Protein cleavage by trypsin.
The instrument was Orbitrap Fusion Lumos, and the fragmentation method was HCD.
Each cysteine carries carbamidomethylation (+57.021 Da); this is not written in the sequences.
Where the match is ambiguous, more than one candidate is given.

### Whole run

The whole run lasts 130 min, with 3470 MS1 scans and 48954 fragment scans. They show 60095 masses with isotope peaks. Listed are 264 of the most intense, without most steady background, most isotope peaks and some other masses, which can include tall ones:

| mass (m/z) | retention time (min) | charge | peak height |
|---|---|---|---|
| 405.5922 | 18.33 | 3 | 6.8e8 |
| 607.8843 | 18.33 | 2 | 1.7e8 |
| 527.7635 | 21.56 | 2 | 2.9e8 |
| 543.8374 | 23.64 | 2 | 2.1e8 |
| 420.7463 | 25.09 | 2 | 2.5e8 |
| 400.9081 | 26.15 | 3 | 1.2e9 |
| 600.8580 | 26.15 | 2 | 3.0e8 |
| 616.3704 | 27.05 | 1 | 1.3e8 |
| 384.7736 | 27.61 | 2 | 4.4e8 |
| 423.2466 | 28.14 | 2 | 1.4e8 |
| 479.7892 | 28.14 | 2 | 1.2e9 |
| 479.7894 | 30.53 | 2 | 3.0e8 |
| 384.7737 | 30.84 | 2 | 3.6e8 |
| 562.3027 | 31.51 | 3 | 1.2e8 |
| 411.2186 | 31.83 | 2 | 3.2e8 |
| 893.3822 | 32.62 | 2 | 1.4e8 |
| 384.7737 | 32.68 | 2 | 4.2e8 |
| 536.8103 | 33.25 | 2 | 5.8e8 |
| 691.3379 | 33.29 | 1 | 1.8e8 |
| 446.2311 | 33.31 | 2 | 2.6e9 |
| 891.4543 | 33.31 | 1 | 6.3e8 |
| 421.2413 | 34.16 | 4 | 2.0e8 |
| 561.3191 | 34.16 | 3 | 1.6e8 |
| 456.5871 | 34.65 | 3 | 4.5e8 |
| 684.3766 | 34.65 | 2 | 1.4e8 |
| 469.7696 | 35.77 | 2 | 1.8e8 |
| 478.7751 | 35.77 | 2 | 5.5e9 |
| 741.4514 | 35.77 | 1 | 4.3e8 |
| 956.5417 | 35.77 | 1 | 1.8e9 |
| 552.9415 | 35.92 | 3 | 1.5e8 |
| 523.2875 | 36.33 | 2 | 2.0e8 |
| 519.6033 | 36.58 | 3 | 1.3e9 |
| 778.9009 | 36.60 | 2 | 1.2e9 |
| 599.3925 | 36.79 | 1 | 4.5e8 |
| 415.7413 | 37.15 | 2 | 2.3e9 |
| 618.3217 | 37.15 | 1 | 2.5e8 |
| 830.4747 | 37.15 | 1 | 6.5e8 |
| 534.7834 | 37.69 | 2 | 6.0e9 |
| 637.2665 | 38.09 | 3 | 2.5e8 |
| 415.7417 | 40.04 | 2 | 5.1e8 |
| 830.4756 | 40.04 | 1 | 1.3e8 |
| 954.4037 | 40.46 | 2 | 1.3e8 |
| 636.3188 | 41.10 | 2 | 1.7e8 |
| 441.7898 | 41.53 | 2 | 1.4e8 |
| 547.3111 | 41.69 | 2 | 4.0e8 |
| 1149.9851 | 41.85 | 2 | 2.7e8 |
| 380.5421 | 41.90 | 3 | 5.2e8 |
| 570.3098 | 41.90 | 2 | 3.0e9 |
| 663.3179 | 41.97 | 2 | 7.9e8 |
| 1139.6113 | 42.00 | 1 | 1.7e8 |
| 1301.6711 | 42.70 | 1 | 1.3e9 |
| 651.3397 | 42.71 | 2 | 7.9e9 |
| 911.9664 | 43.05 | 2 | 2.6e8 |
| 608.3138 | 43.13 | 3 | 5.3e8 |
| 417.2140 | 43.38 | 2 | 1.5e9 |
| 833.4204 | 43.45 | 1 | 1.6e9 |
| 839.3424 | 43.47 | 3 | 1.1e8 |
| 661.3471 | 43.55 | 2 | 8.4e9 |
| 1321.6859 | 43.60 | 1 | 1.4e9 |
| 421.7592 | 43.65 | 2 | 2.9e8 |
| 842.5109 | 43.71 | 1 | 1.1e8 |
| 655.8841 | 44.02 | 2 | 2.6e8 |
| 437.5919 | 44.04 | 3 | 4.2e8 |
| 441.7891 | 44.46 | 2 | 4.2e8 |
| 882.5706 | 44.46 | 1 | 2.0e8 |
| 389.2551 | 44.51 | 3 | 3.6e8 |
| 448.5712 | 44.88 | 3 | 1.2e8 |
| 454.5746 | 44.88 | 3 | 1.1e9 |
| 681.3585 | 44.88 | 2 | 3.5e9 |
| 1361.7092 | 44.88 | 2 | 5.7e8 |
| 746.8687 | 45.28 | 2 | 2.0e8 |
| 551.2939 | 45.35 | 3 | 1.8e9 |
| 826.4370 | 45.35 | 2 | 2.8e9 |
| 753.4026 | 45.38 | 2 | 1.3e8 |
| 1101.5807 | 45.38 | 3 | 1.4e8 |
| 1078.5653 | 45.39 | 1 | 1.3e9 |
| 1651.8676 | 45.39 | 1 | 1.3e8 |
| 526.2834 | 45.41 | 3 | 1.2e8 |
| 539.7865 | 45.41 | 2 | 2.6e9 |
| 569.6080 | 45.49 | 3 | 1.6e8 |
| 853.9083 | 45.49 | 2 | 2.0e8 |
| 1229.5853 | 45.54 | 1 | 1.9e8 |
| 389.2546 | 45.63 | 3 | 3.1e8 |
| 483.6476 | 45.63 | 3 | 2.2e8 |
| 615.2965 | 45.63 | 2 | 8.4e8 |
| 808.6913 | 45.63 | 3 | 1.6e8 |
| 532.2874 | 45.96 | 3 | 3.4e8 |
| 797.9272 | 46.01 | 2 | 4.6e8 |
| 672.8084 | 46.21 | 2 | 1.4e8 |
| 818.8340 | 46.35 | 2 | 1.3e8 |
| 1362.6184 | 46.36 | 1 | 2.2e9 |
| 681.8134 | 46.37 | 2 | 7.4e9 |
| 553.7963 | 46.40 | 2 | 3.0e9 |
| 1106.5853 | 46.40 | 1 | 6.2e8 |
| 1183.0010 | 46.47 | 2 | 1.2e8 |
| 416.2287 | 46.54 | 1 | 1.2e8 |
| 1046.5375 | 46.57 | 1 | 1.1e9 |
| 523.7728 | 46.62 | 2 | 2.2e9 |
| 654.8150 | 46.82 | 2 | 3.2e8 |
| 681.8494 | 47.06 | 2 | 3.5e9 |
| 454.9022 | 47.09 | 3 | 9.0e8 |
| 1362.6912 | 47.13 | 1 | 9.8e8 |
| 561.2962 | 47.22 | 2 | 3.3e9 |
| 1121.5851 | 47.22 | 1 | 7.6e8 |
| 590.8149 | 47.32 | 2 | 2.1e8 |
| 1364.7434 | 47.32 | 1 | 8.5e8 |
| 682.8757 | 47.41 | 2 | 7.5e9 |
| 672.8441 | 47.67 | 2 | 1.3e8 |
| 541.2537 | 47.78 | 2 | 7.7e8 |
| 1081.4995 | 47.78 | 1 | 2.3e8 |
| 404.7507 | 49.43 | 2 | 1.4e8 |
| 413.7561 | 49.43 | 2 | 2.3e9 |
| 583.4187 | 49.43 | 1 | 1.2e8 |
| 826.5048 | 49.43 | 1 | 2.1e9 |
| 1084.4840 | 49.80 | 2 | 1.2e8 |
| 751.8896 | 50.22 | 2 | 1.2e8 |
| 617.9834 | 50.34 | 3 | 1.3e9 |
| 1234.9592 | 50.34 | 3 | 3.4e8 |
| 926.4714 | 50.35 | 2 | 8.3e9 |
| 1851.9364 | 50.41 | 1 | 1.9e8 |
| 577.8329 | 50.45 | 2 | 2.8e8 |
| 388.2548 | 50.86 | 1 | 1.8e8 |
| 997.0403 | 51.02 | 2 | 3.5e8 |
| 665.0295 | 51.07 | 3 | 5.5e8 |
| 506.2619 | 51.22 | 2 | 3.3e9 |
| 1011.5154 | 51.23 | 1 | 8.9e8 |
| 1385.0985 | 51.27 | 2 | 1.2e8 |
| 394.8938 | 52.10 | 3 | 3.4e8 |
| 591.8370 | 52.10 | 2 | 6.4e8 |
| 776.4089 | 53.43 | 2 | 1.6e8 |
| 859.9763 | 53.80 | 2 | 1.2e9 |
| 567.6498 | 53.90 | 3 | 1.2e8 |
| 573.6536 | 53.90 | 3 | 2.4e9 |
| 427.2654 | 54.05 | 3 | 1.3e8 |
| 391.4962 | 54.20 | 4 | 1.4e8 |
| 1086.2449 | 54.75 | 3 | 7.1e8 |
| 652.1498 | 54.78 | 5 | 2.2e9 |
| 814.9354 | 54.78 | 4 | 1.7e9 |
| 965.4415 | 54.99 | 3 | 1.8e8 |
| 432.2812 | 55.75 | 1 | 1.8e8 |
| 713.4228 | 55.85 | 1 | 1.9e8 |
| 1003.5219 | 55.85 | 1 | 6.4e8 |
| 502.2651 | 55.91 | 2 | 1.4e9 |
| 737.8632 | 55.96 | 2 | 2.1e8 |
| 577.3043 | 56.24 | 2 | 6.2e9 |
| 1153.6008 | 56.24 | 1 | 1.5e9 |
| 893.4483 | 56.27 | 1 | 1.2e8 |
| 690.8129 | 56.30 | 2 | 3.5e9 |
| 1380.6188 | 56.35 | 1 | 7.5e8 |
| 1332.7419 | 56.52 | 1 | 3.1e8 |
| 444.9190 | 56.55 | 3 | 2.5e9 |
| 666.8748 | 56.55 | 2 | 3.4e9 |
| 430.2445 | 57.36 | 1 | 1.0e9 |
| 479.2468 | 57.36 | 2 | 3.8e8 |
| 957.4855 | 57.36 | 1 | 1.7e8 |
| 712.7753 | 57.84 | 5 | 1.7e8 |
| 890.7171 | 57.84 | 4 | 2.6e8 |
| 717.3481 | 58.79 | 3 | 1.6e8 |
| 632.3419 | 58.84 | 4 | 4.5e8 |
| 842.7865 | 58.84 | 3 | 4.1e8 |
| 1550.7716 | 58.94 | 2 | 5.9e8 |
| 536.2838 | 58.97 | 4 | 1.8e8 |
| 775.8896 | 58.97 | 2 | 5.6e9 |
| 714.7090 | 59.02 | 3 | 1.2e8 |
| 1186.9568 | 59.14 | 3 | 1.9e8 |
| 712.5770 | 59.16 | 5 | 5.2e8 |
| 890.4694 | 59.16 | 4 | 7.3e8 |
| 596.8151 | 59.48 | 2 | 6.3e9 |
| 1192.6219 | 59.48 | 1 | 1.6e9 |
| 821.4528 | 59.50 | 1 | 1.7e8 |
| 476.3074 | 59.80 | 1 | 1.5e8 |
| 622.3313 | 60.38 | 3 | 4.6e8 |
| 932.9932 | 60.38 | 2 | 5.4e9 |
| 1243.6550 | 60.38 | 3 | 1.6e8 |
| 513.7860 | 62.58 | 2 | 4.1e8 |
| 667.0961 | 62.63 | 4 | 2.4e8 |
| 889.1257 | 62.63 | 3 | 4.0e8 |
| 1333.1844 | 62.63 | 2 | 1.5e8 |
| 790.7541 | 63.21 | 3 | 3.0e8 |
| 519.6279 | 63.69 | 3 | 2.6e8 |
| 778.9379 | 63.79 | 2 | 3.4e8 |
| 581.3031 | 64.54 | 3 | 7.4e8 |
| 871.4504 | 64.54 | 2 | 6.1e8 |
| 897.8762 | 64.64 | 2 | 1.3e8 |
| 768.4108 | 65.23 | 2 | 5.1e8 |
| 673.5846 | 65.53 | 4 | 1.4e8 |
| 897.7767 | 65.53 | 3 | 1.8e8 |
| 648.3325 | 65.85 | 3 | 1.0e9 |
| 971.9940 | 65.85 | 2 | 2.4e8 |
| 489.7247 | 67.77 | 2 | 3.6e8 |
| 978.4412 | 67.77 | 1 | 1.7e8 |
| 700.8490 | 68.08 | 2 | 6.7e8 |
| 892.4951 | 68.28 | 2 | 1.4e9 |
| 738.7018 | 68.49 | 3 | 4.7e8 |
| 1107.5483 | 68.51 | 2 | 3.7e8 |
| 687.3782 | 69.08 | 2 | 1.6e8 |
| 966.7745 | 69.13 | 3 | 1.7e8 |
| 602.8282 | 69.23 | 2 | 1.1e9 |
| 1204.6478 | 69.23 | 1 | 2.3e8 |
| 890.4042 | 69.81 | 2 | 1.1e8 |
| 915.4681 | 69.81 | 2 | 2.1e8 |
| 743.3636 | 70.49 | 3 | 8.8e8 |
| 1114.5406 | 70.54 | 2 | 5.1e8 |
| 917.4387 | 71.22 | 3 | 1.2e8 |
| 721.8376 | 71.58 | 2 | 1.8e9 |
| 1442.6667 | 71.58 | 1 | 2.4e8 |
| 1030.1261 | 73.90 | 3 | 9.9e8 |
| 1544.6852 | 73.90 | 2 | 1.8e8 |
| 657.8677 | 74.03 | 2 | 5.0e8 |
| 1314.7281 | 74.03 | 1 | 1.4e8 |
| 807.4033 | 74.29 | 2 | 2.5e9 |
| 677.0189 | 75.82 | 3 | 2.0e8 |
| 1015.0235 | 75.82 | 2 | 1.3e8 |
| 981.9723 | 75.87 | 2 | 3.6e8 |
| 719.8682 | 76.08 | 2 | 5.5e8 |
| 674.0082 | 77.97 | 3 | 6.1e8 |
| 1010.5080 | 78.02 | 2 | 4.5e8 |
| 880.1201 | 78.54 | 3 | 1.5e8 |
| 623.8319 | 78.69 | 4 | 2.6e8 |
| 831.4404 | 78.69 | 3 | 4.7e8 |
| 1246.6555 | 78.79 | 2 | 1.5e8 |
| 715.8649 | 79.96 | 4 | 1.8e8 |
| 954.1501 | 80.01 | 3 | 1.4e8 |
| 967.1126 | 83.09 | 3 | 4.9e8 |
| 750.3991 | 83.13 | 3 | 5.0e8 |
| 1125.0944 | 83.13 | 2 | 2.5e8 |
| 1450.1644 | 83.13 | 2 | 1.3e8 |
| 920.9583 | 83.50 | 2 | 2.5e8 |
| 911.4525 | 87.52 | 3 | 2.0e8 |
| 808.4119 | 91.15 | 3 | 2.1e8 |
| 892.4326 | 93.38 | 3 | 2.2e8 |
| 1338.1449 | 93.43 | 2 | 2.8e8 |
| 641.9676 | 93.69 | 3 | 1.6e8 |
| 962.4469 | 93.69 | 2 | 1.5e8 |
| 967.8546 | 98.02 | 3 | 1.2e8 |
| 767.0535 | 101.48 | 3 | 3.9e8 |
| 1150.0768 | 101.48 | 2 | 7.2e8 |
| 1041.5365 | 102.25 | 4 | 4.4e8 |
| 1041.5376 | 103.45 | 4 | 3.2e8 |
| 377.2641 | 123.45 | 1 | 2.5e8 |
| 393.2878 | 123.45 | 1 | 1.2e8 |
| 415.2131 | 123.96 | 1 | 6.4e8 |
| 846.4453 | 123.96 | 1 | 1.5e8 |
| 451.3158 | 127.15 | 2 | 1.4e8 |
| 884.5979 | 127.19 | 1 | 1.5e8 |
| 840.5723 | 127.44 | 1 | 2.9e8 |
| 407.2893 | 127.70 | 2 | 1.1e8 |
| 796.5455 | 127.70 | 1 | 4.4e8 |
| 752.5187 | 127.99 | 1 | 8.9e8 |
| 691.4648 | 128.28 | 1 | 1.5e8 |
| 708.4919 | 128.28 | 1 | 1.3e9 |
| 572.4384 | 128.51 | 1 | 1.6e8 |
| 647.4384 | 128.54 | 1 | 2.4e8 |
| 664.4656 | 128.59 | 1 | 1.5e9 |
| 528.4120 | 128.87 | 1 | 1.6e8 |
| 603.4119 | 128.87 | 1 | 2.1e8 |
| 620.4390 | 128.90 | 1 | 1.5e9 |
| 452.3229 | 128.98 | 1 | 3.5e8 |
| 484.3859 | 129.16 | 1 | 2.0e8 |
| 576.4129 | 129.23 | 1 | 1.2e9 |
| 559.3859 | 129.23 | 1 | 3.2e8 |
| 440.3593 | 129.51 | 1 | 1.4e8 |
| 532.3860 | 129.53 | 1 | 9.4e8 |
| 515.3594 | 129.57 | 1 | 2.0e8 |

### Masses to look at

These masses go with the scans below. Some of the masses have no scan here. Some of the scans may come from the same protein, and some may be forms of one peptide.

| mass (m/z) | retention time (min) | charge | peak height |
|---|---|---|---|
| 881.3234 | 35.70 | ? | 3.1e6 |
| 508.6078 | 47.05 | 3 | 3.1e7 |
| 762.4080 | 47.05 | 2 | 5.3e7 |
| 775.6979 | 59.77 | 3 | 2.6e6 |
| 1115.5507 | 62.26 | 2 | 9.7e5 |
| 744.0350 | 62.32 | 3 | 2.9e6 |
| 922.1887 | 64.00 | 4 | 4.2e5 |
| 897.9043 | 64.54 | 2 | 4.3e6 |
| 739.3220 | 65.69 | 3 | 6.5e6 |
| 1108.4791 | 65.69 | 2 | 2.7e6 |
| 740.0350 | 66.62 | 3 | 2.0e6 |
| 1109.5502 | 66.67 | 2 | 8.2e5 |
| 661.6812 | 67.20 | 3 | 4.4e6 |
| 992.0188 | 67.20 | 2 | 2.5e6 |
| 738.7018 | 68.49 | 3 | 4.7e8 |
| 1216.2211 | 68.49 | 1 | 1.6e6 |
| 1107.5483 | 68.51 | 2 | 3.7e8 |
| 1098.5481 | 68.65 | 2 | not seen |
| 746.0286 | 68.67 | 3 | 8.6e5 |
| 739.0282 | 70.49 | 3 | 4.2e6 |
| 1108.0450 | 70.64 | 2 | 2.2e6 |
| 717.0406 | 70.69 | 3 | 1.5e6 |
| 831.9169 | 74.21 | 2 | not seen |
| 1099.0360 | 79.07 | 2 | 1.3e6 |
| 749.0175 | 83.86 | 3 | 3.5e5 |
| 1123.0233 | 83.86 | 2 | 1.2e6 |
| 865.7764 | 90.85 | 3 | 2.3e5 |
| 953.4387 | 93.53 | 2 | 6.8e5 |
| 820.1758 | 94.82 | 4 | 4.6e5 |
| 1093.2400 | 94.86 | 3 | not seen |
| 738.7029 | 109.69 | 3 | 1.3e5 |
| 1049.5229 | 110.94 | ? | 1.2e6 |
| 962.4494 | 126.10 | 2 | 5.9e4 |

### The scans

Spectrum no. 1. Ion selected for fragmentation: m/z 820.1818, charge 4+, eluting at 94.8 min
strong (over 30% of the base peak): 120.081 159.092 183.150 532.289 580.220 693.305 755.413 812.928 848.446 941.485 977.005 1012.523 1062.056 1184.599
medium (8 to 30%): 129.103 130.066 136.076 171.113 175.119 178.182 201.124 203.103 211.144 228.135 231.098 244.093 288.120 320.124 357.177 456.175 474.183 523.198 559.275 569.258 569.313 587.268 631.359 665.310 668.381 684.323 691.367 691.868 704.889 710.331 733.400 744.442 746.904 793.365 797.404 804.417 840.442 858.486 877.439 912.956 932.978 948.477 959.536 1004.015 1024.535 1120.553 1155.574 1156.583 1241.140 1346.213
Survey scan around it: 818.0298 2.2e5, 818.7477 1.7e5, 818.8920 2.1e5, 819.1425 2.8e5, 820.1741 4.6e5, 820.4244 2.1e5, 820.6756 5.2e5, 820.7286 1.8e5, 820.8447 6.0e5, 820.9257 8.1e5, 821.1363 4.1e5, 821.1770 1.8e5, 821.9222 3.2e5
Ranking:
1. TEGADIPIIGGMVAAWADTPSARYSPSRLFK, probability 0.90
Matched peaks: 704.889 (y12^2+), 755.413 (y13^2+), 812.928 (y14^2+), 848.446 (y15^2+), 941.485 (y16^2+), 977.005 (y17^2+), 1012.523 (y18^2+), 1062.056 (y19^2+), 1184.599 (y22^2+), 1241.140 (y23^2+), 1346.213 (y25^2+), 231.098 (b2), 288.120 (b3), 474.183 (b5), 587.268 (b6), 684.323 (b7), 797.404 (b8), 1024.535 (b11), 1155.574 (b12), 129.103 (y1-H2O), 746.904 (y13-NH3^2+), 804.417 (y14-NH3^2+), 932.978 (y16-NH3^2+), 1004.015 (y18-NH3^2+), 456.175 (b5-H2O), 569.258 (b6-H2O), 203.103 (a2), 559.275 (a6), 171.113 (internal-IG), 183.150 (internal-IP-CO), 211.144 (internal-IP), 228.135 (internal-IGG), 244.093 (internal-GAD), 357.177 (internal-GADI), 569.313 (internal-PIIGGM), 120.081 (immonium F), 136.076 (immonium Y), 159.092 (immonium W)

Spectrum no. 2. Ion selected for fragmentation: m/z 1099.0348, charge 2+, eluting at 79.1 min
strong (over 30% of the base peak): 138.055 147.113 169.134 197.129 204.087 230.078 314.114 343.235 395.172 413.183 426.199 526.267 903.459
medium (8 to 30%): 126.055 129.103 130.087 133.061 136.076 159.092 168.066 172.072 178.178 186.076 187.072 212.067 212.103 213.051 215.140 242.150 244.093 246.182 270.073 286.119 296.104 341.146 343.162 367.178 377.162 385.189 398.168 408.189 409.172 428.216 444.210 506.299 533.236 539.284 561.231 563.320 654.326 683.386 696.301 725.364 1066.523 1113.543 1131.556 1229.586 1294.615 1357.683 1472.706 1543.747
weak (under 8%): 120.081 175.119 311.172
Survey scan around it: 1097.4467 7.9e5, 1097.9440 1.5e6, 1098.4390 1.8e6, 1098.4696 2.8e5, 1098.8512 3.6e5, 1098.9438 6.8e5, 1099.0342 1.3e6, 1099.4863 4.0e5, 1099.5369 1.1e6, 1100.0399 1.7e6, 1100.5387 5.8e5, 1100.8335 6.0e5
Ranking: unassigned

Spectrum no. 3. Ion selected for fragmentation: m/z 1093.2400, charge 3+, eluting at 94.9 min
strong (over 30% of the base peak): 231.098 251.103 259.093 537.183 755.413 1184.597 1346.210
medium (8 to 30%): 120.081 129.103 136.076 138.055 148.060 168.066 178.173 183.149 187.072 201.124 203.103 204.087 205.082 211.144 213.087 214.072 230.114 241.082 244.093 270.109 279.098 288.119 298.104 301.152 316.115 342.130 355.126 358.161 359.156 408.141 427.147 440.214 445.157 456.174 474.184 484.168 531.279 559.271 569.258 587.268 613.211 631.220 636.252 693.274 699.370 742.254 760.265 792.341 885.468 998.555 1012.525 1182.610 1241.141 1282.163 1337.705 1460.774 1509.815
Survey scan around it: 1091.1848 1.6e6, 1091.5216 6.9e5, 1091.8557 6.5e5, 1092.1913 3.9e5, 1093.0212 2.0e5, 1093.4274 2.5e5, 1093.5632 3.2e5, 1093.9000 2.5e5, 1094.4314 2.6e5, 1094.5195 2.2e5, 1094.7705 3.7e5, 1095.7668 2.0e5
The same neutral mass as scan 1, at another charge and at about the same time. The peaks in common include that scan's b3, b5, b6, y13^2+, y18^2+, y22^2+, y23^2+ and y25^2+.
Ranking:
1. TEGADIPIIGGMVAAWADTPSARYSPSRLFK, probability 0.90
Matched peaks: 1509.815 (y13), 755.413 (y13^2+), 1012.525 (y18^2+), 1184.597 (y22^2+), 1241.141 (y23^2+), 1346.210 (y25^2+), 231.098 (b2), 288.119 (b3), 359.156 (b4), 474.184 (b5), 587.268 (b6), 129.103 (y1-H2O), 1337.705 (y25-NH3^2+), 213.087 (b2-H2O), 270.109 (b3-H2O), 456.174 (b5-H2O), 569.258 (b6-H2O), 203.103 (a2), 559.271 (a6), 244.093 (internal-GAD), 120.081 (immonium F), 136.076 (immonium Y)

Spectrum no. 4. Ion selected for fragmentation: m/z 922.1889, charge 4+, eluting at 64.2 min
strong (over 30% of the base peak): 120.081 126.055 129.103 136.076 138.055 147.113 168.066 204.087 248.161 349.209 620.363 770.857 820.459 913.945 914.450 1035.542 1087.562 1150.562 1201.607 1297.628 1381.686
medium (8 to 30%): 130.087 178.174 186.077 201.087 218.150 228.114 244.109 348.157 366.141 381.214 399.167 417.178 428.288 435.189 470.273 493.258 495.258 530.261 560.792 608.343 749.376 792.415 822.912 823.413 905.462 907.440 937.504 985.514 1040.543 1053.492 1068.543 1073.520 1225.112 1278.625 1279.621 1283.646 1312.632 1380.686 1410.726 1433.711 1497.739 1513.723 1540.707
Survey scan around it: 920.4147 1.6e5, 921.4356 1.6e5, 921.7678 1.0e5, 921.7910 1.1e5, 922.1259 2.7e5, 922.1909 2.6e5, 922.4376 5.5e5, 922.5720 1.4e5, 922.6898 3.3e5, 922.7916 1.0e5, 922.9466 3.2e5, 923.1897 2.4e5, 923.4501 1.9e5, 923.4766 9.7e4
Ranking:
1. RAIEKGTNDYYNDPNGNHLTESQMTDLINYAK, probability 0.90
Matched peaks: 147.113 (y1), 218.150 (y2), 381.214 (y3), 495.258 (y4), 608.343 (y5), 937.504 (y8), 1068.543 (y9), 1513.723 (y13), 1073.520 (y19^2+), 470.273 (b4), 985.514 (b9), 493.258 (b9^2+), 1540.707 (b13), 770.857 (b13^2+), 129.103 (y1-H2O), 130.087 (y1-NH3), 136.076 (immonium Y)
Apparently also in the isolation window: EAFSLFDKDGDGTITTK, charge 2, m/z 922.95; its peaks: 201.087 (b2), 248.161 (y2), 348.157 (b3), 349.209 (y3), 435.189 (b4), 620.363 (y6), 792.415 (y8), 907.440 (y9), 1035.542 (y10), 1053.492 (b9), 1150.562 (y11), 1297.628 (y12), 1497.739 (y14)

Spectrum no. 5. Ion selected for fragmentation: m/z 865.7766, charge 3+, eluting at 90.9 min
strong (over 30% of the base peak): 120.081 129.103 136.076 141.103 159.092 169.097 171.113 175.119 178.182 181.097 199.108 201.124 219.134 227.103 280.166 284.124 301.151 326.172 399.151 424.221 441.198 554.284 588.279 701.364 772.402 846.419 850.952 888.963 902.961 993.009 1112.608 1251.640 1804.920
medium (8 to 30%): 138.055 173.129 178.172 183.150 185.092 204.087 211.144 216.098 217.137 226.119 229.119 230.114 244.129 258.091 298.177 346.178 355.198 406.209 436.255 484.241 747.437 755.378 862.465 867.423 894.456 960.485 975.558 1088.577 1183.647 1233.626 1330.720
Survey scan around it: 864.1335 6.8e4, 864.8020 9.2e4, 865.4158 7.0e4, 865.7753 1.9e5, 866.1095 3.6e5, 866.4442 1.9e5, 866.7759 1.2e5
Ranking:
1. TPFNQLASTKYPEVDLPTVGSMLS, probability 0.90
Matched peaks: 219.134 (y2), 199.108 (b2), 346.178 (b3), 588.279 (b5), 701.364 (b6), 772.402 (b7), 960.485 (b9), 1088.577 (b10), 1251.640 (b11), 846.419 (b15^2+), 1804.920 (b16), 902.961 (b16^2+), 201.124 (y2-H2O), 181.097 (b2-H2O), 755.378 (b7-NH3), 1233.626 (b11-H2O), 894.456 (b16-NH3^2+), 993.009 (b18-H2O^2+), 171.113 (a2), 183.150 (internal-LP-CO), 211.144 (internal-LP), 226.119 (internal-VGS-H2O), 227.103 (internal-PE), 229.119 (internal-EV), 244.129 (internal-VGS), 280.166 (internal-PTV-H2O), 298.177 (internal-PTV), 326.172 (internal-PEV), 355.198 (internal-PTVG), 441.198 (internal-PEVD), 554.284 (internal-PEVDL), 120.081 (immonium F), 136.076 (immonium Y)

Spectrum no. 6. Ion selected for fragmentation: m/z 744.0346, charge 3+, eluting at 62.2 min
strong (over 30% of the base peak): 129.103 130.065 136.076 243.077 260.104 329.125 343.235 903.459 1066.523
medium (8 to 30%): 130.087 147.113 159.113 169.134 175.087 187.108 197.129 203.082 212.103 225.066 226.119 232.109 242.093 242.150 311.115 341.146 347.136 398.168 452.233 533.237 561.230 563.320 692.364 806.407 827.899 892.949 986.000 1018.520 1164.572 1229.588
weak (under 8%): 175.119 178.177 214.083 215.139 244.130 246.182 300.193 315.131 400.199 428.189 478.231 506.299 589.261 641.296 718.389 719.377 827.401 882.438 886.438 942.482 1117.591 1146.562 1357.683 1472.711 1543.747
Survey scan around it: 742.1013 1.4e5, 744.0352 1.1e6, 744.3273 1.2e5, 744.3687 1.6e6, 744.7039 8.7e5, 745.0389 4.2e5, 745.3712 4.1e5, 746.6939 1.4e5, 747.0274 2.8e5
Ranking:
1. GW(ox)SVLQADKYYPNEGYPVK, probability 0.75
Matched peaks: 147.113 (y1), 246.182 (y2), 343.235 (y3), 506.299 (y4), 563.320 (y5), 692.364 (y6), 806.407 (y7), 903.459 (y8), 452.233 (y8^2+), 1066.523 (y9), 1229.588 (y10), 1357.683 (y11), 1472.711 (y12), 1543.747 (y13), 892.949 (y15^2+), 942.482 (y16^2+), 986.000 (y17^2+), 260.104 (b2), 347.136 (b3), 1164.572 (b10), 129.103 (y1-H2O), 130.087 (y1-NH3), 886.438 (y8-NH3), 827.401 (y14-H2O^2+), 827.899 (y14-NH3^2+), 242.093 (b2-H2O), 329.125 (b3-H2O), 1146.562 (b10-H2O), 232.109 (a2), 159.113 (internal-SV-CO), 169.134 (internal-PV-CO), 187.108 (internal-SV), 197.129 (internal-PV), 212.103 (internal-PN), 242.150 (internal-LQ), 244.130 (internal-DK), 300.193 (internal-SVL), 315.131 (internal-QAD), 341.146 (internal-PNE), 398.168 (internal-PNEG), 478.231 (internal-ADKY), 561.230 (internal-PNEGY), 136.076 (immonium Y)

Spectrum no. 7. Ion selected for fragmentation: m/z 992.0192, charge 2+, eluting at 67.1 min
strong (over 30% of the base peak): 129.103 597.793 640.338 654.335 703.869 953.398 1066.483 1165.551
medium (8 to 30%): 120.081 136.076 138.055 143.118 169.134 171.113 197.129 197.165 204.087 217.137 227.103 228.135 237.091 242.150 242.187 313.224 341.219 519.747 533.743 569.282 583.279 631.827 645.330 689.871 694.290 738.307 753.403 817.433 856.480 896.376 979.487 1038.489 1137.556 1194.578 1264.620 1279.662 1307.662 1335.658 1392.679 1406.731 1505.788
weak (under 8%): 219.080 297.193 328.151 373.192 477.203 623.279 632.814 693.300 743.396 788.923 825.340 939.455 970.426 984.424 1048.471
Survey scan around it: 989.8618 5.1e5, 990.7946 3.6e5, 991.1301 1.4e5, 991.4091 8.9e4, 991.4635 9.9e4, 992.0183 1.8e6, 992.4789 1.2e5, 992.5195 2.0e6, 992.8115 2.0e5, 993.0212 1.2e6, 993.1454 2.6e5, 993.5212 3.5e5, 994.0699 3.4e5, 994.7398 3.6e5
Ranking:
1. KLPETGTHDSAGLVVAGLMS, probability 0.99
Matched peaks: 237.091 (y2), 242.187 (b2), 979.487 (b9), 1137.556 (b11), 569.282 (b11^2+), 1194.578 (b12), 597.793 (b12^2+), 1307.662 (b13), 654.335 (b13^2+), 1406.731 (b14), 703.869 (b14^2+), 1505.788 (b15), 753.403 (b15^2+), 788.923 (b16^2+), 817.433 (b17^2+), 219.080 (y2-H2O), 645.330 (b13-H2O^2+), 1279.662 (a13), 228.135 (internal-VAG), 242.150 (internal-AGL), 328.151 (internal-PET), 341.219 (internal-AGLV), 373.192 (internal-AGLM), 623.279 (internal-PETGTH)

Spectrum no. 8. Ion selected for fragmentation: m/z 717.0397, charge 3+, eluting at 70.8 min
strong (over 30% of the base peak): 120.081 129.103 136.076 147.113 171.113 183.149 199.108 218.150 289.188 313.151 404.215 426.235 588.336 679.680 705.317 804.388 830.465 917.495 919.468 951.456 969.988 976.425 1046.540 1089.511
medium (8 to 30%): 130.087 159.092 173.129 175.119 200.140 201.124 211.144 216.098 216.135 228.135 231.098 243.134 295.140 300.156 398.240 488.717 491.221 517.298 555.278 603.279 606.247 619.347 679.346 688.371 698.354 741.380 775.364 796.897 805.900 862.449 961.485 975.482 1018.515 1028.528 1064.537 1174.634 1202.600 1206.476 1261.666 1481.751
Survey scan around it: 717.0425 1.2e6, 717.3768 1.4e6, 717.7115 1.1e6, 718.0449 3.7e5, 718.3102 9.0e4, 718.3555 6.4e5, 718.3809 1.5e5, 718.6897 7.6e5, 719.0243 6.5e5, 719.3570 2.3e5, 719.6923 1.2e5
Ranking:
1. IPTNLEGYSKESLEALDAAK, probability 0.99
Matched peaks: 147.113 (y1), 218.150 (y2), 289.188 (y3), 404.215 (y4), 517.298 (y5), 588.336 (y6), 830.465 (y8), 917.495 (y9), 1046.540 (y10), 1174.634 (y11), 1261.666 (y12), 1481.751 (y14), 741.380 (y14^2+), 805.900 (y15^2+), 862.449 (y16^2+), 919.468 (y17^2+), 969.988 (y18^2+), 1018.515 (y19^2+), 679.346 (y19^3+), 211.144 (b2), 426.235 (b4), 975.482 (b9), 129.103 (y1-H2O), 130.087 (y1-NH3), 200.140 (y2-H2O), 201.124 (y2-NH3), 1028.528 (y10-H2O), 796.897 (y15-H2O^2+), 183.149 (a2), 398.240 (a4), 171.113 (internal-PT-CO), 199.108 (internal-PT), 216.098 (internal-TN), 216.135 (internal-SK), 228.135 (internal-NL), 243.134 (internal-LE), 295.140 (internal-PTN-H2O), 300.156 (internal-LEG), 313.151 (internal-PTN), 555.278 (internal-PTNLE), 136.076 (immonium Y), 679.680 (y19^3+ iso1)

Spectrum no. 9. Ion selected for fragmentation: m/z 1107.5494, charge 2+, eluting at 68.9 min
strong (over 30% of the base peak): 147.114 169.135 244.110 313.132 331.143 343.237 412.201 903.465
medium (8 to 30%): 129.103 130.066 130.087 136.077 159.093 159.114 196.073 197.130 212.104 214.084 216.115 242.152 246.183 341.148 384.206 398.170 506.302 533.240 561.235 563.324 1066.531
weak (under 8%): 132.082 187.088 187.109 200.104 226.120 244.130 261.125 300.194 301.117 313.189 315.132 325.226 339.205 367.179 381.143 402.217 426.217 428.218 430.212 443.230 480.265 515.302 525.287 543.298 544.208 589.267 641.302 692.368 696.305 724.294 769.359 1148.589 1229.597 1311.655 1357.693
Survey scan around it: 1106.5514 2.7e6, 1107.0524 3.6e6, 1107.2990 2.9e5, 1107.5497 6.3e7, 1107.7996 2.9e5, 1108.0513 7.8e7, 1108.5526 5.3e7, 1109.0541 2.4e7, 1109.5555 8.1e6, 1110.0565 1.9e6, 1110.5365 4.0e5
Ranking:
1. GWSVLQADKYYPNEGYPVK, probability 0.99
Matched peaks: 147.114 (y1), 246.183 (y2), 343.237 (y3), 506.302 (y4), 563.324 (y5), 692.368 (y6), 903.465 (y8), 1066.531 (y9), 1229.597 (y10), 1357.693 (y11), 244.110 (b2), 331.143 (b3), 430.212 (b4), 543.298 (b5), 1148.589 (b10), 1311.655 (b11), 129.103 (y1-H2O), 130.087 (y1-NH3), 325.226 (y3-H2O), 313.132 (b3-H2O), 412.201 (b4-H2O), 525.287 (b5-H2O), 216.115 (a2), 402.217 (a4), 515.302 (a5), 159.114 (internal-SV-CO), 169.135 (internal-PV-CO), 187.109 (internal-SV), 197.130 (internal-PV), 200.104 (internal-QA), 212.104 (internal-PN), 242.152 (internal-LQ), 244.130 (internal-DK), 261.125 (internal-YP), 300.194 (internal-SVL), 301.117 (internal-NEG), 313.189 (internal-LQA), 315.132 (internal-QAD), 341.148 (internal-PNE), 398.170 (internal-PNEG), 428.218 (internal-LQAD), 443.230 (internal-QADK), 561.235 (internal-PNEGY), 136.077 (immonium Y), 159.093 (immonium W)

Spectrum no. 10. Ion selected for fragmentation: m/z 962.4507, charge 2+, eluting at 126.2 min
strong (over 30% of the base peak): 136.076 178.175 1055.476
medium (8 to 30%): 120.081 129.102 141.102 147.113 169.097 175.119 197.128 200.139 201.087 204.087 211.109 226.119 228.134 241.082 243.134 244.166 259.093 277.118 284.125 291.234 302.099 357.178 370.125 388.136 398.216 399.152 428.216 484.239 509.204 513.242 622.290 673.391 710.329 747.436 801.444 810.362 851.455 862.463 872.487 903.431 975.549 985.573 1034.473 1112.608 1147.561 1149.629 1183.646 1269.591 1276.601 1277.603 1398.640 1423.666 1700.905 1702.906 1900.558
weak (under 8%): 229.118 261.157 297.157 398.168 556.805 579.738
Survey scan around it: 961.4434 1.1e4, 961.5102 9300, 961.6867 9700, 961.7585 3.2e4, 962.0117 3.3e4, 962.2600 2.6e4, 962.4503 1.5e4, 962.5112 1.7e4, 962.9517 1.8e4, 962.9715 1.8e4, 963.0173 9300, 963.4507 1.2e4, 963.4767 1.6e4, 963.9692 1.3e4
Ranking:
1. EEEIFELMTAFADHNK, probability 0.99
Matched peaks: 147.113 (y1), 261.157 (y2), 398.216 (y3), 513.242 (y4), 903.431 (y8), 1034.473 (y9), 1147.561 (y10), 1276.601 (y11), 1423.666 (y12), 259.093 (b2), 388.136 (b3), 129.102 (y1-H2O), 241.082 (b2-H2O), 370.125 (b3-H2O), 120.081 (immonium F), 1277.603 (y11 iso1)
Apparently also in the isolation window: KGSITSVQAIYVPADDLTDPAPATTFAHLDATTVLSR, charge 4, m/z 961.51; its peaks: 175.119 (y1), 673.391 (b7), 747.436 (y7), 801.444 (b8), 862.463 (y8), 872.487 (b9), 975.549 (y9), 985.573 (b10), 1112.608 (y10), 1183.646 (y11), 1700.905 (y16)

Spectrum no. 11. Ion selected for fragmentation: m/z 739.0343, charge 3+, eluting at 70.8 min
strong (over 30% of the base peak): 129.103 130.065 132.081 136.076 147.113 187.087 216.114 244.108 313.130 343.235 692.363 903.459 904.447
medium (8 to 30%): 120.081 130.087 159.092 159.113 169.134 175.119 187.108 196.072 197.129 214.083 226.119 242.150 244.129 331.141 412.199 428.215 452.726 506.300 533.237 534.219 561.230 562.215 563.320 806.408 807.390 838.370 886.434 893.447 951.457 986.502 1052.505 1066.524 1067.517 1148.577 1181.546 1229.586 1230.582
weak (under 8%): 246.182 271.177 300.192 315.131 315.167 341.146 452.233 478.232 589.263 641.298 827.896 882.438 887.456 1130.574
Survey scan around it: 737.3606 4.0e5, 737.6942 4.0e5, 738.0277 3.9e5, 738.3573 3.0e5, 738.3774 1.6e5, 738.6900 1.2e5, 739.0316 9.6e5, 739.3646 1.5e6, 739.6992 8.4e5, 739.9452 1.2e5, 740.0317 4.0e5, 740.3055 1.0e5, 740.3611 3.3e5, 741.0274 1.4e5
Against scan 9, this peptide measures about 1.00 Da heavier. The peaks in common include that scan's b3, b10, y1, y2, y3, y4, y5 and y6. Moved by the same mass: that scan's y8 to 904.447, y9 to 1067.517, y10 to 1230.582.
Ranking:
1. GWSVLQADKYYPN(deam)EGYPVK, probability 0.60
2. GWSVLQADKYYPNEGYPVK isolated at M+1, probability 0.25
3. GWSVLQ(deam)ADKYYPNEGYPVK, probability 0.10
Matched peaks, assuming the first: 147.113 (y1), 246.182 (y2), 343.235 (y3), 506.300 (y4), 563.320 (y5), 692.363 (y6), 807.390 (y7), 904.447 (y8), 452.726 (y8^2+), 1067.517 (y9), 1230.582 (y10), 893.447 (y15^2+), 244.108 (b2), 331.141 (b3), 1148.577 (b10), 129.103 (y1-H2O), 130.087 (y1-NH3), 886.434 (y8-H2O), 827.896 (y14-H2O^2+), 313.130 (b3-H2O), 412.199 (b4-H2O), 1130.574 (b10-H2O), 216.114 (a2), 159.113 (internal-SV-CO), 169.134 (internal-PV-CO), 187.108 (internal-SV), 197.129 (internal-PV), 242.150 (internal-LQ), 244.129 (internal-DK), 300.192 (internal-SVL), 315.131 (internal-QAD), 315.167 (internal-ADK), 428.215 (internal-LQAD), 478.232 (internal-ADKY), 562.215 (internal-PN(deam)EGY), 136.076 (immonium Y), 159.092 (immonium W)

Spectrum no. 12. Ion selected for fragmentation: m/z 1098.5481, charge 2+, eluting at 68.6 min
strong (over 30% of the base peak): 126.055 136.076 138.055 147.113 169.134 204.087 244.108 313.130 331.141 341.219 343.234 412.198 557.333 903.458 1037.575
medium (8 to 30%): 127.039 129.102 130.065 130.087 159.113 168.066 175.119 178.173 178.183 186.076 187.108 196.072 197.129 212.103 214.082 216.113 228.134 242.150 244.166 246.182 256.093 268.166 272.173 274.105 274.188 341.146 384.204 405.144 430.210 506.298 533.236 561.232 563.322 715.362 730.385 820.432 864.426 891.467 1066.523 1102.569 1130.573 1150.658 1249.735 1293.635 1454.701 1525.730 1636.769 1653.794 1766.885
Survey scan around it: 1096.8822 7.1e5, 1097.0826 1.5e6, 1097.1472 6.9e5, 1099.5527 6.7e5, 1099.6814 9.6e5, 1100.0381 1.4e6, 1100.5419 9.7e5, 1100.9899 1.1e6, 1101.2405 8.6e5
Against scan 9, the neutral mass is about 18.00 Da lighter. Recurring here: scan 9's b4, y1, y2, y3, y4, y5, y8 and y9. Moved by the same mass: that scan's b10 to 1130.573, b11 to 1293.635.
Ranking:
1. GWSVLQAD(-h2o)KYYPNEGYPVK, probability 0.80
Matched peaks: 147.113 (y1), 246.182 (y2), 343.234 (y3), 506.298 (y4), 563.322 (y5), 903.458 (y8), 1066.523 (y9), 1454.701 (y12), 1525.730 (y13), 1653.794 (y14), 1766.885 (y15), 244.108 (b2), 331.141 (b3), 430.210 (b4), 1130.573 (b10), 1293.635 (b11), 129.102 (y1-H2O), 130.087 (y1-NH3), 1636.769 (y14-NH3), 313.130 (b3-H2O), 412.198 (b4-H2O), 216.113 (a2), 1102.569 (a10), 159.113 (internal-SV-CO), 169.134 (internal-PV-CO), 187.108 (internal-SV), 197.129 (internal-PV), 212.103 (internal-PN), 242.150 (internal-LQ), 341.146 (internal-PNE), 341.219 (internal-VLQ), 561.232 (internal-PNEGY), 136.076 (immonium Y)

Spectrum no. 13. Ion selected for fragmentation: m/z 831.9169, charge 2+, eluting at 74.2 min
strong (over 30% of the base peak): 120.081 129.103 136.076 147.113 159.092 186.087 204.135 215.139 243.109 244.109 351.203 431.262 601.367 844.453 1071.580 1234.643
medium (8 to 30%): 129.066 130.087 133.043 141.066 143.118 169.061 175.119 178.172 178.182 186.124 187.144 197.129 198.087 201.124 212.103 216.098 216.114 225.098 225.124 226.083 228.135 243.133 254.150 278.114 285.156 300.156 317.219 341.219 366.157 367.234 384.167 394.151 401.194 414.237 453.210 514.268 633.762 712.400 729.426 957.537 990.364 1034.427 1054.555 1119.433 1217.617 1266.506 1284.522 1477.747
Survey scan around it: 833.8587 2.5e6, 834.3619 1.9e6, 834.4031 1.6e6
Ranking:
1. GQGWYNLDQGLNGIK, probability 0.98
Matched peaks: 147.113 (y1), 317.219 (y3), 431.262 (y4), 601.367 (y6), 729.426 (y7), 844.453 (y8), 957.537 (y9), 1071.580 (y10), 1234.643 (y11), 1477.747 (y13), 186.087 (b2), 243.109 (b3), 129.103 (y1-H2O), 130.087 (y1-NH3), 414.237 (y4-NH3), 712.400 (y7-NH3), 1054.555 (y10-NH3), 1217.617 (y11-NH3), 169.061 (b2-NH3), 225.098 (b3-H2O), 226.083 (b3-NH3), 216.114 (internal-GW-CO), 228.135 (internal-NL), 244.109 (internal-GW), 278.114 (internal-YN), 285.156 (internal-GLN), 136.076 (immonium Y), 159.092 (immonium W)

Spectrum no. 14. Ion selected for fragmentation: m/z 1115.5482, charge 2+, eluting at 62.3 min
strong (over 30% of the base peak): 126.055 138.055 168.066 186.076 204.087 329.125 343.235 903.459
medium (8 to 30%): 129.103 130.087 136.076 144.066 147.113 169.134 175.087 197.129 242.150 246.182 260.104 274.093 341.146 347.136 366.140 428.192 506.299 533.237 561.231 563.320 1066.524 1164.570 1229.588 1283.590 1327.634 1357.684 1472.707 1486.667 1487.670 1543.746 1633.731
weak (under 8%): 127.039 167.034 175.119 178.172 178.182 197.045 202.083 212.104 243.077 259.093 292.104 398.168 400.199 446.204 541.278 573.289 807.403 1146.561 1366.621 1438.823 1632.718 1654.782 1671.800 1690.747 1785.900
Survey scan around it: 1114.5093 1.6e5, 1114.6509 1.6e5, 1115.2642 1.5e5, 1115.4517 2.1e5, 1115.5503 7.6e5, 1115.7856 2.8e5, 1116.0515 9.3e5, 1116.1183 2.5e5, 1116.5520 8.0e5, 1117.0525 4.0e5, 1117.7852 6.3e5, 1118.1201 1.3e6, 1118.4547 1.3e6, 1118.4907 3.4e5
Relative to scan 9, this peptide measures about 16.00 Da heavier. The peaks in common include that scan's y2, y3, y4, y5, y8, y9, y10 and y11. Shifted by that mass: scan 9's b2 to 260.104, b3 to 347.136, b4 to 446.204, b10 to 1164.570, b11 to 1327.634.
Ranking:
1. GW(ox)SVLQADKYYPNEGYPVK, probability 0.75
Matched peaks: 147.113 (y1), 246.182 (y2), 343.235 (y3), 506.299 (y4), 563.320 (y5), 903.459 (y8), 1066.524 (y9), 1229.588 (y10), 1357.684 (y11), 1472.707 (y12), 1543.746 (y13), 1671.800 (y14), 260.104 (b2), 347.136 (b3), 446.204 (b4), 1164.570 (b10), 1327.634 (b11), 129.103 (y1-H2O), 130.087 (y1-NH3), 1654.782 (y14-NH3), 329.125 (b3-H2O), 428.192 (b4-H2O), 541.278 (b5-H2O), 1146.561 (b10-H2O), 341.146 (internal-PNE), 398.168 (internal-PNEG), 561.231 (internal-PNEGY), 136.076 (immonium Y)

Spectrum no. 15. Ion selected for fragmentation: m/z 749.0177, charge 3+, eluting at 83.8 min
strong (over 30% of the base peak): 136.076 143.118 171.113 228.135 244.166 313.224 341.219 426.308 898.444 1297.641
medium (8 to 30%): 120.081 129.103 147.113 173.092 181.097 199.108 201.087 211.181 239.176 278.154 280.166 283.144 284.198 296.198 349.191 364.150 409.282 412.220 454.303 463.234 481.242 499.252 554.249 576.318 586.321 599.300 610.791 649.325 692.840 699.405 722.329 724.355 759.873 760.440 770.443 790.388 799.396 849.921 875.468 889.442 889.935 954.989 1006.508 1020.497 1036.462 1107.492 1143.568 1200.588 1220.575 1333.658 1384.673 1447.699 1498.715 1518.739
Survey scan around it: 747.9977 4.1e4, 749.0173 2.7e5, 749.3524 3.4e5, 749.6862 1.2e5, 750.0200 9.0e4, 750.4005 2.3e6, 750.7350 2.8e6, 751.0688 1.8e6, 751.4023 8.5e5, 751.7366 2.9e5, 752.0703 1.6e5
Ranking:
1. AEYFAADYESAEQALNEVPK, probability 0.90
Matched peaks: 147.113 (y1), 244.166 (y2), 586.321 (y5), 699.405 (y6), 770.443 (y7), 201.087 (b2), 364.150 (b3), 129.103 (y1-H2O), 1297.641 (y12-NH3), 649.325 (y12-NH3^2+), 173.092 (a2), 120.081 (immonium F), 136.076 (immonium Y)

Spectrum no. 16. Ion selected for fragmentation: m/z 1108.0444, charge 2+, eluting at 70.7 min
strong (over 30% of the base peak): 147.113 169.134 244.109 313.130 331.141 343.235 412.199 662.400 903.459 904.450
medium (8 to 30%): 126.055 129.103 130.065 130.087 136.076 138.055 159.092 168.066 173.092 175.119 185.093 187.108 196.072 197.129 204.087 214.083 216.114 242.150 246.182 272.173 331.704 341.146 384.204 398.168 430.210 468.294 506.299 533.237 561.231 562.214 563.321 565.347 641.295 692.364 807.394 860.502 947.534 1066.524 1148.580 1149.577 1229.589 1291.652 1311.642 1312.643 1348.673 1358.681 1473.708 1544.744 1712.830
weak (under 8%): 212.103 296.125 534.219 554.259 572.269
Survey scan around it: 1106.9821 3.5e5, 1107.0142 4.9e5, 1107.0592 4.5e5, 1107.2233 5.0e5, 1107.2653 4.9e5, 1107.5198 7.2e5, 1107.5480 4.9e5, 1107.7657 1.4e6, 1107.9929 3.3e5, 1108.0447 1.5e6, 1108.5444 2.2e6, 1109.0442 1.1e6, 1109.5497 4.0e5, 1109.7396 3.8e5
Ranking: no confident match

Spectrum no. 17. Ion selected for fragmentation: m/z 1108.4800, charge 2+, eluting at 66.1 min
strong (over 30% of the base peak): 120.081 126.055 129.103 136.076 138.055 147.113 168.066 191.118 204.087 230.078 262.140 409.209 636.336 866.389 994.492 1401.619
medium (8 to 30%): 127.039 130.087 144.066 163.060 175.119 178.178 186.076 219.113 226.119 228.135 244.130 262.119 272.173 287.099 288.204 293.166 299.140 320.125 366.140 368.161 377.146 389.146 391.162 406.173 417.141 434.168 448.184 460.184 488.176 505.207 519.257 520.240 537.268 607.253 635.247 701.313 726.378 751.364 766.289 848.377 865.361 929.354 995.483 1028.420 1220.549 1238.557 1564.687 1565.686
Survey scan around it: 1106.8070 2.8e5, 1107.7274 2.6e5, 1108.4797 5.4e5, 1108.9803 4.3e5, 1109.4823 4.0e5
Ranking:
1. AFNDGFYYEDKDDVQFDK, probability 0.99
Matched peaks: 147.113 (y1), 262.140 (y2), 409.209 (y3), 537.268 (y4), 636.336 (y5), 751.364 (y6), 866.389 (y7), 994.492 (y8), 1238.557 (y10), 1401.619 (y11), 701.313 (y11^2+), 1564.687 (y12), 219.113 (b2), 448.184 (b4), 505.207 (b5), 129.103 (y1-H2O), 130.087 (y1-NH3), 244.130 (y2-H2O), 519.257 (y4-H2O), 520.240 (y4-NH3), 848.377 (y7-H2O), 1220.549 (y10-H2O), 488.176 (b5-NH3), 635.247 (b6-NH3), 191.118 (a2), 228.135 (internal-VQ), 230.078 (internal-ND), 262.119 (internal-FN), 287.099 (internal-NDG), 320.125 (internal-DGF), 368.161 (internal-GFY), 377.146 (internal-FND), 391.162 (internal-QFD), 434.168 (internal-FNDG), 120.081 (immonium F), 136.076 (immonium Y), 1565.686 (y12 iso1)

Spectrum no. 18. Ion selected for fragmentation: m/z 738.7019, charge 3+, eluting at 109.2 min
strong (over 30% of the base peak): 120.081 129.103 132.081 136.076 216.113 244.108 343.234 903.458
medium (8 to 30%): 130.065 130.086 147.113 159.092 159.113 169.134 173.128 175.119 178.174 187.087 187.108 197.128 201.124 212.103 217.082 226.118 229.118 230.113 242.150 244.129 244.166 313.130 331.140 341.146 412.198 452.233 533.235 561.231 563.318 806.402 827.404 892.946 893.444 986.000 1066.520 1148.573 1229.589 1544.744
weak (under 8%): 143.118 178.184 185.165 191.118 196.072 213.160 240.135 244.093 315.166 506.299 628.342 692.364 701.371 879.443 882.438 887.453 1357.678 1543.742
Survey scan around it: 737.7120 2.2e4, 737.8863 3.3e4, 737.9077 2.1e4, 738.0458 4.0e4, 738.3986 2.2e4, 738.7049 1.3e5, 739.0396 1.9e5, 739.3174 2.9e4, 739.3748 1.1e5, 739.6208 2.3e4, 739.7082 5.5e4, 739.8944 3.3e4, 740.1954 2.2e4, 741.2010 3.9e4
Same neutral mass as scan 9, in a different charge state, but 40 min later. Shared peaks include that scan's y3, y4, y5, y6, y8, y9, y10 and y11.
Ranking:
1. GWSVLQADKYYPNEGYPVK, probability 0.99
Matched peaks: 147.113 (y1), 343.234 (y3), 506.299 (y4), 563.318 (y5), 692.364 (y6), 806.402 (y7), 903.458 (y8), 452.233 (y8^2+), 1066.520 (y9), 1229.589 (y10), 1357.678 (y11), 1543.742 (y13), 892.946 (y15^2+), 986.000 (y17^2+), 244.108 (b2), 331.140 (b3), 1148.573 (b10), 129.103 (y1-H2O), 130.086 (y1-NH3), 827.404 (y14-H2O^2+), 313.130 (b3-H2O), 412.198 (b4-H2O), 216.113 (a2), 159.113 (internal-SV-CO), 169.134 (internal-PV-CO), 185.165 (internal-VL-CO), 187.108 (internal-SV), 197.128 (internal-PV), 212.103 (internal-PN), 213.160 (internal-VL), 242.150 (internal-LQ), 244.093 (internal-NE), 244.129 (internal-DK), 315.166 (internal-ADK), 341.146 (internal-PNE), 561.231 (internal-PNEGY), 136.076 (immonium Y), 159.092 (immonium W), 893.444 (y15^2+ iso1), 1544.744 (y13 iso1)

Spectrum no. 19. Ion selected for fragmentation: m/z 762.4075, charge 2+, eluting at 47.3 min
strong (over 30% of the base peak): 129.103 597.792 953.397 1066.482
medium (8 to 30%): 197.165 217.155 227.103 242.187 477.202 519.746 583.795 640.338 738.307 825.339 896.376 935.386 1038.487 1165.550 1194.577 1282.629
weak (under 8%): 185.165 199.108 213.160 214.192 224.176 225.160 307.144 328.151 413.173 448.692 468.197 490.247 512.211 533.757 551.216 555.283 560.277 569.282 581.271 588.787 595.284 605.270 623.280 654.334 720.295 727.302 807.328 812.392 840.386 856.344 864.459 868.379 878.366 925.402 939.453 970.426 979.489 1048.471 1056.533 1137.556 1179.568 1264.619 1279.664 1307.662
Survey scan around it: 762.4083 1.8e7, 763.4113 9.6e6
Relative to scan 7, this peptide measures about 459.22 Da lighter. The peaks in common include scan 7's b2, b9, b11, b11^2+, b12, b12^2+, b13 and b13^2+.
Ranking:
1. KLPETGTHDSAGLVV, probability 0.99
Matched peaks: 217.155 (y2), 1056.533 (y11), 1282.629 (y13), 242.187 (b2), 864.459 (b8), 979.489 (b9), 490.247 (b9^2+), 1137.556 (b11), 569.282 (b11^2+), 1194.577 (b12), 597.792 (b12^2+), 1307.662 (b13), 654.334 (b13^2+), 1264.619 (y13-H2O), 224.176 (b2-H2O), 225.160 (b2-NH3), 560.277 (b11-H2O^2+), 588.787 (b12-H2O^2+), 214.192 (a2), 1279.664 (a13), 328.151 (internal-PET), 623.280 (internal-PETGTH)

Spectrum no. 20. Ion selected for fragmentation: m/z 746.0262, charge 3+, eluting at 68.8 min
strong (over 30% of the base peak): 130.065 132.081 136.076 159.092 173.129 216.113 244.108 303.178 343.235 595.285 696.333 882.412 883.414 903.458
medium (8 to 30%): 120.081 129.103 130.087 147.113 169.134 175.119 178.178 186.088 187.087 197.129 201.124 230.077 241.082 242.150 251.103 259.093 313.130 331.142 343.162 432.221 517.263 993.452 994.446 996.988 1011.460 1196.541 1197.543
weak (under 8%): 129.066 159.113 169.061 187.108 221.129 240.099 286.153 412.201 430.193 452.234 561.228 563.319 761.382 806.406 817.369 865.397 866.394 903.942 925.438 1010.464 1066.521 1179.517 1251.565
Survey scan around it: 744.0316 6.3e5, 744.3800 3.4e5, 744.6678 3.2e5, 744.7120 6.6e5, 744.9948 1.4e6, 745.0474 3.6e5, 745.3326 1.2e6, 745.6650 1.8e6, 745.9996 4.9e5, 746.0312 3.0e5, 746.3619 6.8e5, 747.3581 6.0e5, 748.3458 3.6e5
Relative to scan 9, this peptide measures about 21.97 Da heavier. Recurring here: that scan's b2, b3, y1, y3, y5, y8 and y9.
Ranking:
1. GWSVLQADKYYPNEGYPVK, carrying a sodium ion in place of a proton (+21.982 Da) at an undetermined site, probability 0.90
Matched peaks: 147.113 (y1), 343.235 (y3), 563.319 (y5), 806.406 (y7), 903.458 (y8), 452.234 (y8^2+), 1066.521 (y9), 903.942 (y15^2+), 996.988 (y17^2+), 244.108 (b2), 331.142 (b3), 129.103 (y1-H2O), 130.087 (y1-NH3), 313.130 (b3-H2O), 412.201 (b4-H2O), 216.113 (a2), 561.228 (internal-PNEGY), 136.076 (immonium Y), 159.092 (immonium W)

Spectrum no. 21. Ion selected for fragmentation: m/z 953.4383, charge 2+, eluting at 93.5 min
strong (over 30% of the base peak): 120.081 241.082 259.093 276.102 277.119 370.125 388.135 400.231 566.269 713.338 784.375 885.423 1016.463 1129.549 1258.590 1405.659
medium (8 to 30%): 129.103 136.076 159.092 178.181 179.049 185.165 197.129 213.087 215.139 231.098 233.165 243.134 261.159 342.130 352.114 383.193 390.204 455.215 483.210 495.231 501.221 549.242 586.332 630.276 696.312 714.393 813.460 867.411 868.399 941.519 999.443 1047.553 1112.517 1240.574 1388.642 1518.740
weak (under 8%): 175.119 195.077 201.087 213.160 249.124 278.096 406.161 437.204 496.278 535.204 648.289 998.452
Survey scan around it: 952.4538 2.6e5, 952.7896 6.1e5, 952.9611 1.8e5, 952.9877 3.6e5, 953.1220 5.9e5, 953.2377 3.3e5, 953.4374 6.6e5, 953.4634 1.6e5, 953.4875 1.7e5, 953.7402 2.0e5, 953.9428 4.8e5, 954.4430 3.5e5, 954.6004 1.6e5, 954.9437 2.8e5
Relative to scan 10, the neutral mass is about 18.02 Da lighter. The peaks in common include scan 10's b2, b3 and y2. Moved by the same mass: scan 10's y8 to 885.423, y9 to 1016.463, y10 to 1129.549, y11 to 1258.590, y12 to 1405.659.
Ranking:
1. EEEIFELMTAFAD(-h2o)HNK, probability 0.85
Matched peaks: 261.159 (y2), 495.231 (y4), 566.269 (y5), 713.338 (y6), 784.375 (y7), 885.423 (y8), 1016.463 (y9), 1129.549 (y10), 1258.590 (y11), 1405.659 (y12), 1518.740 (y13), 259.093 (b2), 388.135 (b3), 501.221 (b4), 648.289 (b5), 129.103 (y1-H2O), 549.242 (y5-NH3), 696.312 (y6-NH3), 867.411 (y8-H2O), 868.399 (y8-NH3), 998.452 (y9-H2O), 999.443 (y9-NH3), 1112.517 (y10-NH3), 1240.574 (y11-H2O), 1388.642 (y12-NH3), 241.082 (b2-H2O), 370.125 (b3-H2O), 483.210 (b4-H2O), 630.276 (b5-H2O), 231.098 (a2), 215.139 (internal-EI-CO), 243.134 (internal-EI), 249.124 (internal-FE-CO), 277.119 (internal-FE), 390.204 (internal-EIF), 120.081 (immonium F)

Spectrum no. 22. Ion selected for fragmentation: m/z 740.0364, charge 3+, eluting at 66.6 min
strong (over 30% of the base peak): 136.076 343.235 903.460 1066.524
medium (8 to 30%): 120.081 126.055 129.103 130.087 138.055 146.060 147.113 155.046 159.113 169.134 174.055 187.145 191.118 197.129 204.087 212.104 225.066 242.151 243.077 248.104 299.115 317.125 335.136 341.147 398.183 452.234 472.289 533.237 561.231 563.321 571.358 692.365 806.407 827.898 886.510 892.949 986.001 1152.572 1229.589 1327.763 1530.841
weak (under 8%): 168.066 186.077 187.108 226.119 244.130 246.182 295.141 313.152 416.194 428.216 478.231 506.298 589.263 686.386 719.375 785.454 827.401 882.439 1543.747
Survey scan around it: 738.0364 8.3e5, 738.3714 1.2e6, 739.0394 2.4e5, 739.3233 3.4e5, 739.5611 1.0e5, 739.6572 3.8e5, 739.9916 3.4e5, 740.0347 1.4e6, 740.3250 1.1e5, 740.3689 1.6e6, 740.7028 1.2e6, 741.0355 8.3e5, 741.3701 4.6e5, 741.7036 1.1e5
Compared with scan 9, this peptide measures about 4.00 Da heavier. The peaks in common include that scan's y2, y3, y4, y5, y6, y8, y9 and y10. Shifted by that mass: scan 9's b10 to 1152.572.
Ranking:
1. GW(kyn)SVLQADKYYPNEGYPVK, probability 0.90
Matched peaks: 147.113 (y1), 246.182 (y2), 343.235 (y3), 506.298 (y4), 563.321 (y5), 692.365 (y6), 806.407 (y7), 903.460 (y8), 452.234 (y8^2+), 1066.524 (y9), 1229.589 (y10), 1543.747 (y13), 892.949 (y15^2+), 986.001 (y17^2+), 248.104 (b2), 335.136 (b3), 1152.572 (b10), 129.103 (y1-H2O), 130.087 (y1-NH3), 827.401 (y14-H2O^2+), 827.898 (y14-NH3^2+), 317.125 (b3-H2O), 416.194 (b4-H2O), 159.113 (internal-SV-CO), 169.134 (internal-PV-CO), 187.108 (internal-SV), 197.129 (internal-PV), 212.104 (internal-PN), 242.151 (internal-LQ), 244.130 (internal-DK), 341.147 (internal-PNE), 428.216 (internal-LQAD), 478.231 (internal-ADKY), 561.231 (internal-PNEGY), 136.076 (immonium Y)

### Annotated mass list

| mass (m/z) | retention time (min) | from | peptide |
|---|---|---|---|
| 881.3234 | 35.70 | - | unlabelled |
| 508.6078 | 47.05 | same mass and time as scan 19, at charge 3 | KLPETGTHDSAGLVV |
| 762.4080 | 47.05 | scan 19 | KLPETGTHDSAGLVV |
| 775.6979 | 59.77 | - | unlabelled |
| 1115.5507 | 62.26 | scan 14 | GW(ox)SVLQADKYYPNEGYPVK (uncertain) |
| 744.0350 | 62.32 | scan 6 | GW(ox)SVLQADKYYPNEGYPVK (uncertain) |
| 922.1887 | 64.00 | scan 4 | RAIEKGTNDYYNDPNGNHLTESQMTDLINYAK |
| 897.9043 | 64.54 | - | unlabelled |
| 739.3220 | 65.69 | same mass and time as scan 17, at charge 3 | AFNDGFYYEDKDDVQFDK |
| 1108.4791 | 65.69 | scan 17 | AFNDGFYYEDKDDVQFDK |
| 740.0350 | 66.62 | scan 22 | GW(kyn)SVLQADKYYPNEGYPVK |
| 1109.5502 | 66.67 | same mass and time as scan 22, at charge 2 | GW(kyn)SVLQADKYYPNEGYPVK |
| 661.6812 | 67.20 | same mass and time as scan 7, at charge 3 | KLPETGTHDSAGLVVAGLMS |
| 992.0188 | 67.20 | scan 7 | KLPETGTHDSAGLVVAGLMS |
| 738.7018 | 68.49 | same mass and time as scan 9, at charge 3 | GWSVLQADKYYPNEGYPVK |
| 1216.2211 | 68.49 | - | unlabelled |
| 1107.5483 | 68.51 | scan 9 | GWSVLQADKYYPNEGYPVK |
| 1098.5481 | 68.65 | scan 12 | GWSVLQAD(-h2o)KYYPNEGYPVK (uncertain) |
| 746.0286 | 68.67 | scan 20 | GWSVLQADKYYPNEGYPVK + a sodium ion in place of a proton (+21.982 Da) (site open) |
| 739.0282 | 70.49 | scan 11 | GWSVLQADKYYPN(deam)EGYPVK (modification uncertain) |
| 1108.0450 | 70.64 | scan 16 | unlabelled |
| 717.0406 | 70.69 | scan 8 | IPTNLEGYSKESLEALDAAK |
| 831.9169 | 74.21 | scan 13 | GQGWYNLDQGLNGIK |
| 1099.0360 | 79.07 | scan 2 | unlabelled |
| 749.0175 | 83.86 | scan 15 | AEYFAADYESAEQALNEVPK |
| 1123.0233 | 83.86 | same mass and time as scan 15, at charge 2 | AEYFAADYESAEQALNEVPK |
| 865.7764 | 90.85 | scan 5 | TPFNQLASTKYPEVDLPTVGSMLS |
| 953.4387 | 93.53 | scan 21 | EEEIFELMTAFAD(-h2o)HNK |
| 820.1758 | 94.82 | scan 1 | TEGADIPIIGGMVAAWADTPSARYSPSRLFK |
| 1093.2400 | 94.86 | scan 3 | TEGADIPIIGGMVAAWADTPSARYSPSRLFK |
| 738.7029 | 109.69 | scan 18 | GWSVLQADKYYPNEGYPVK |
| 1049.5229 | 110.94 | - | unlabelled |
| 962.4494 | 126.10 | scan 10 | EEEIFELMTAFADHNK |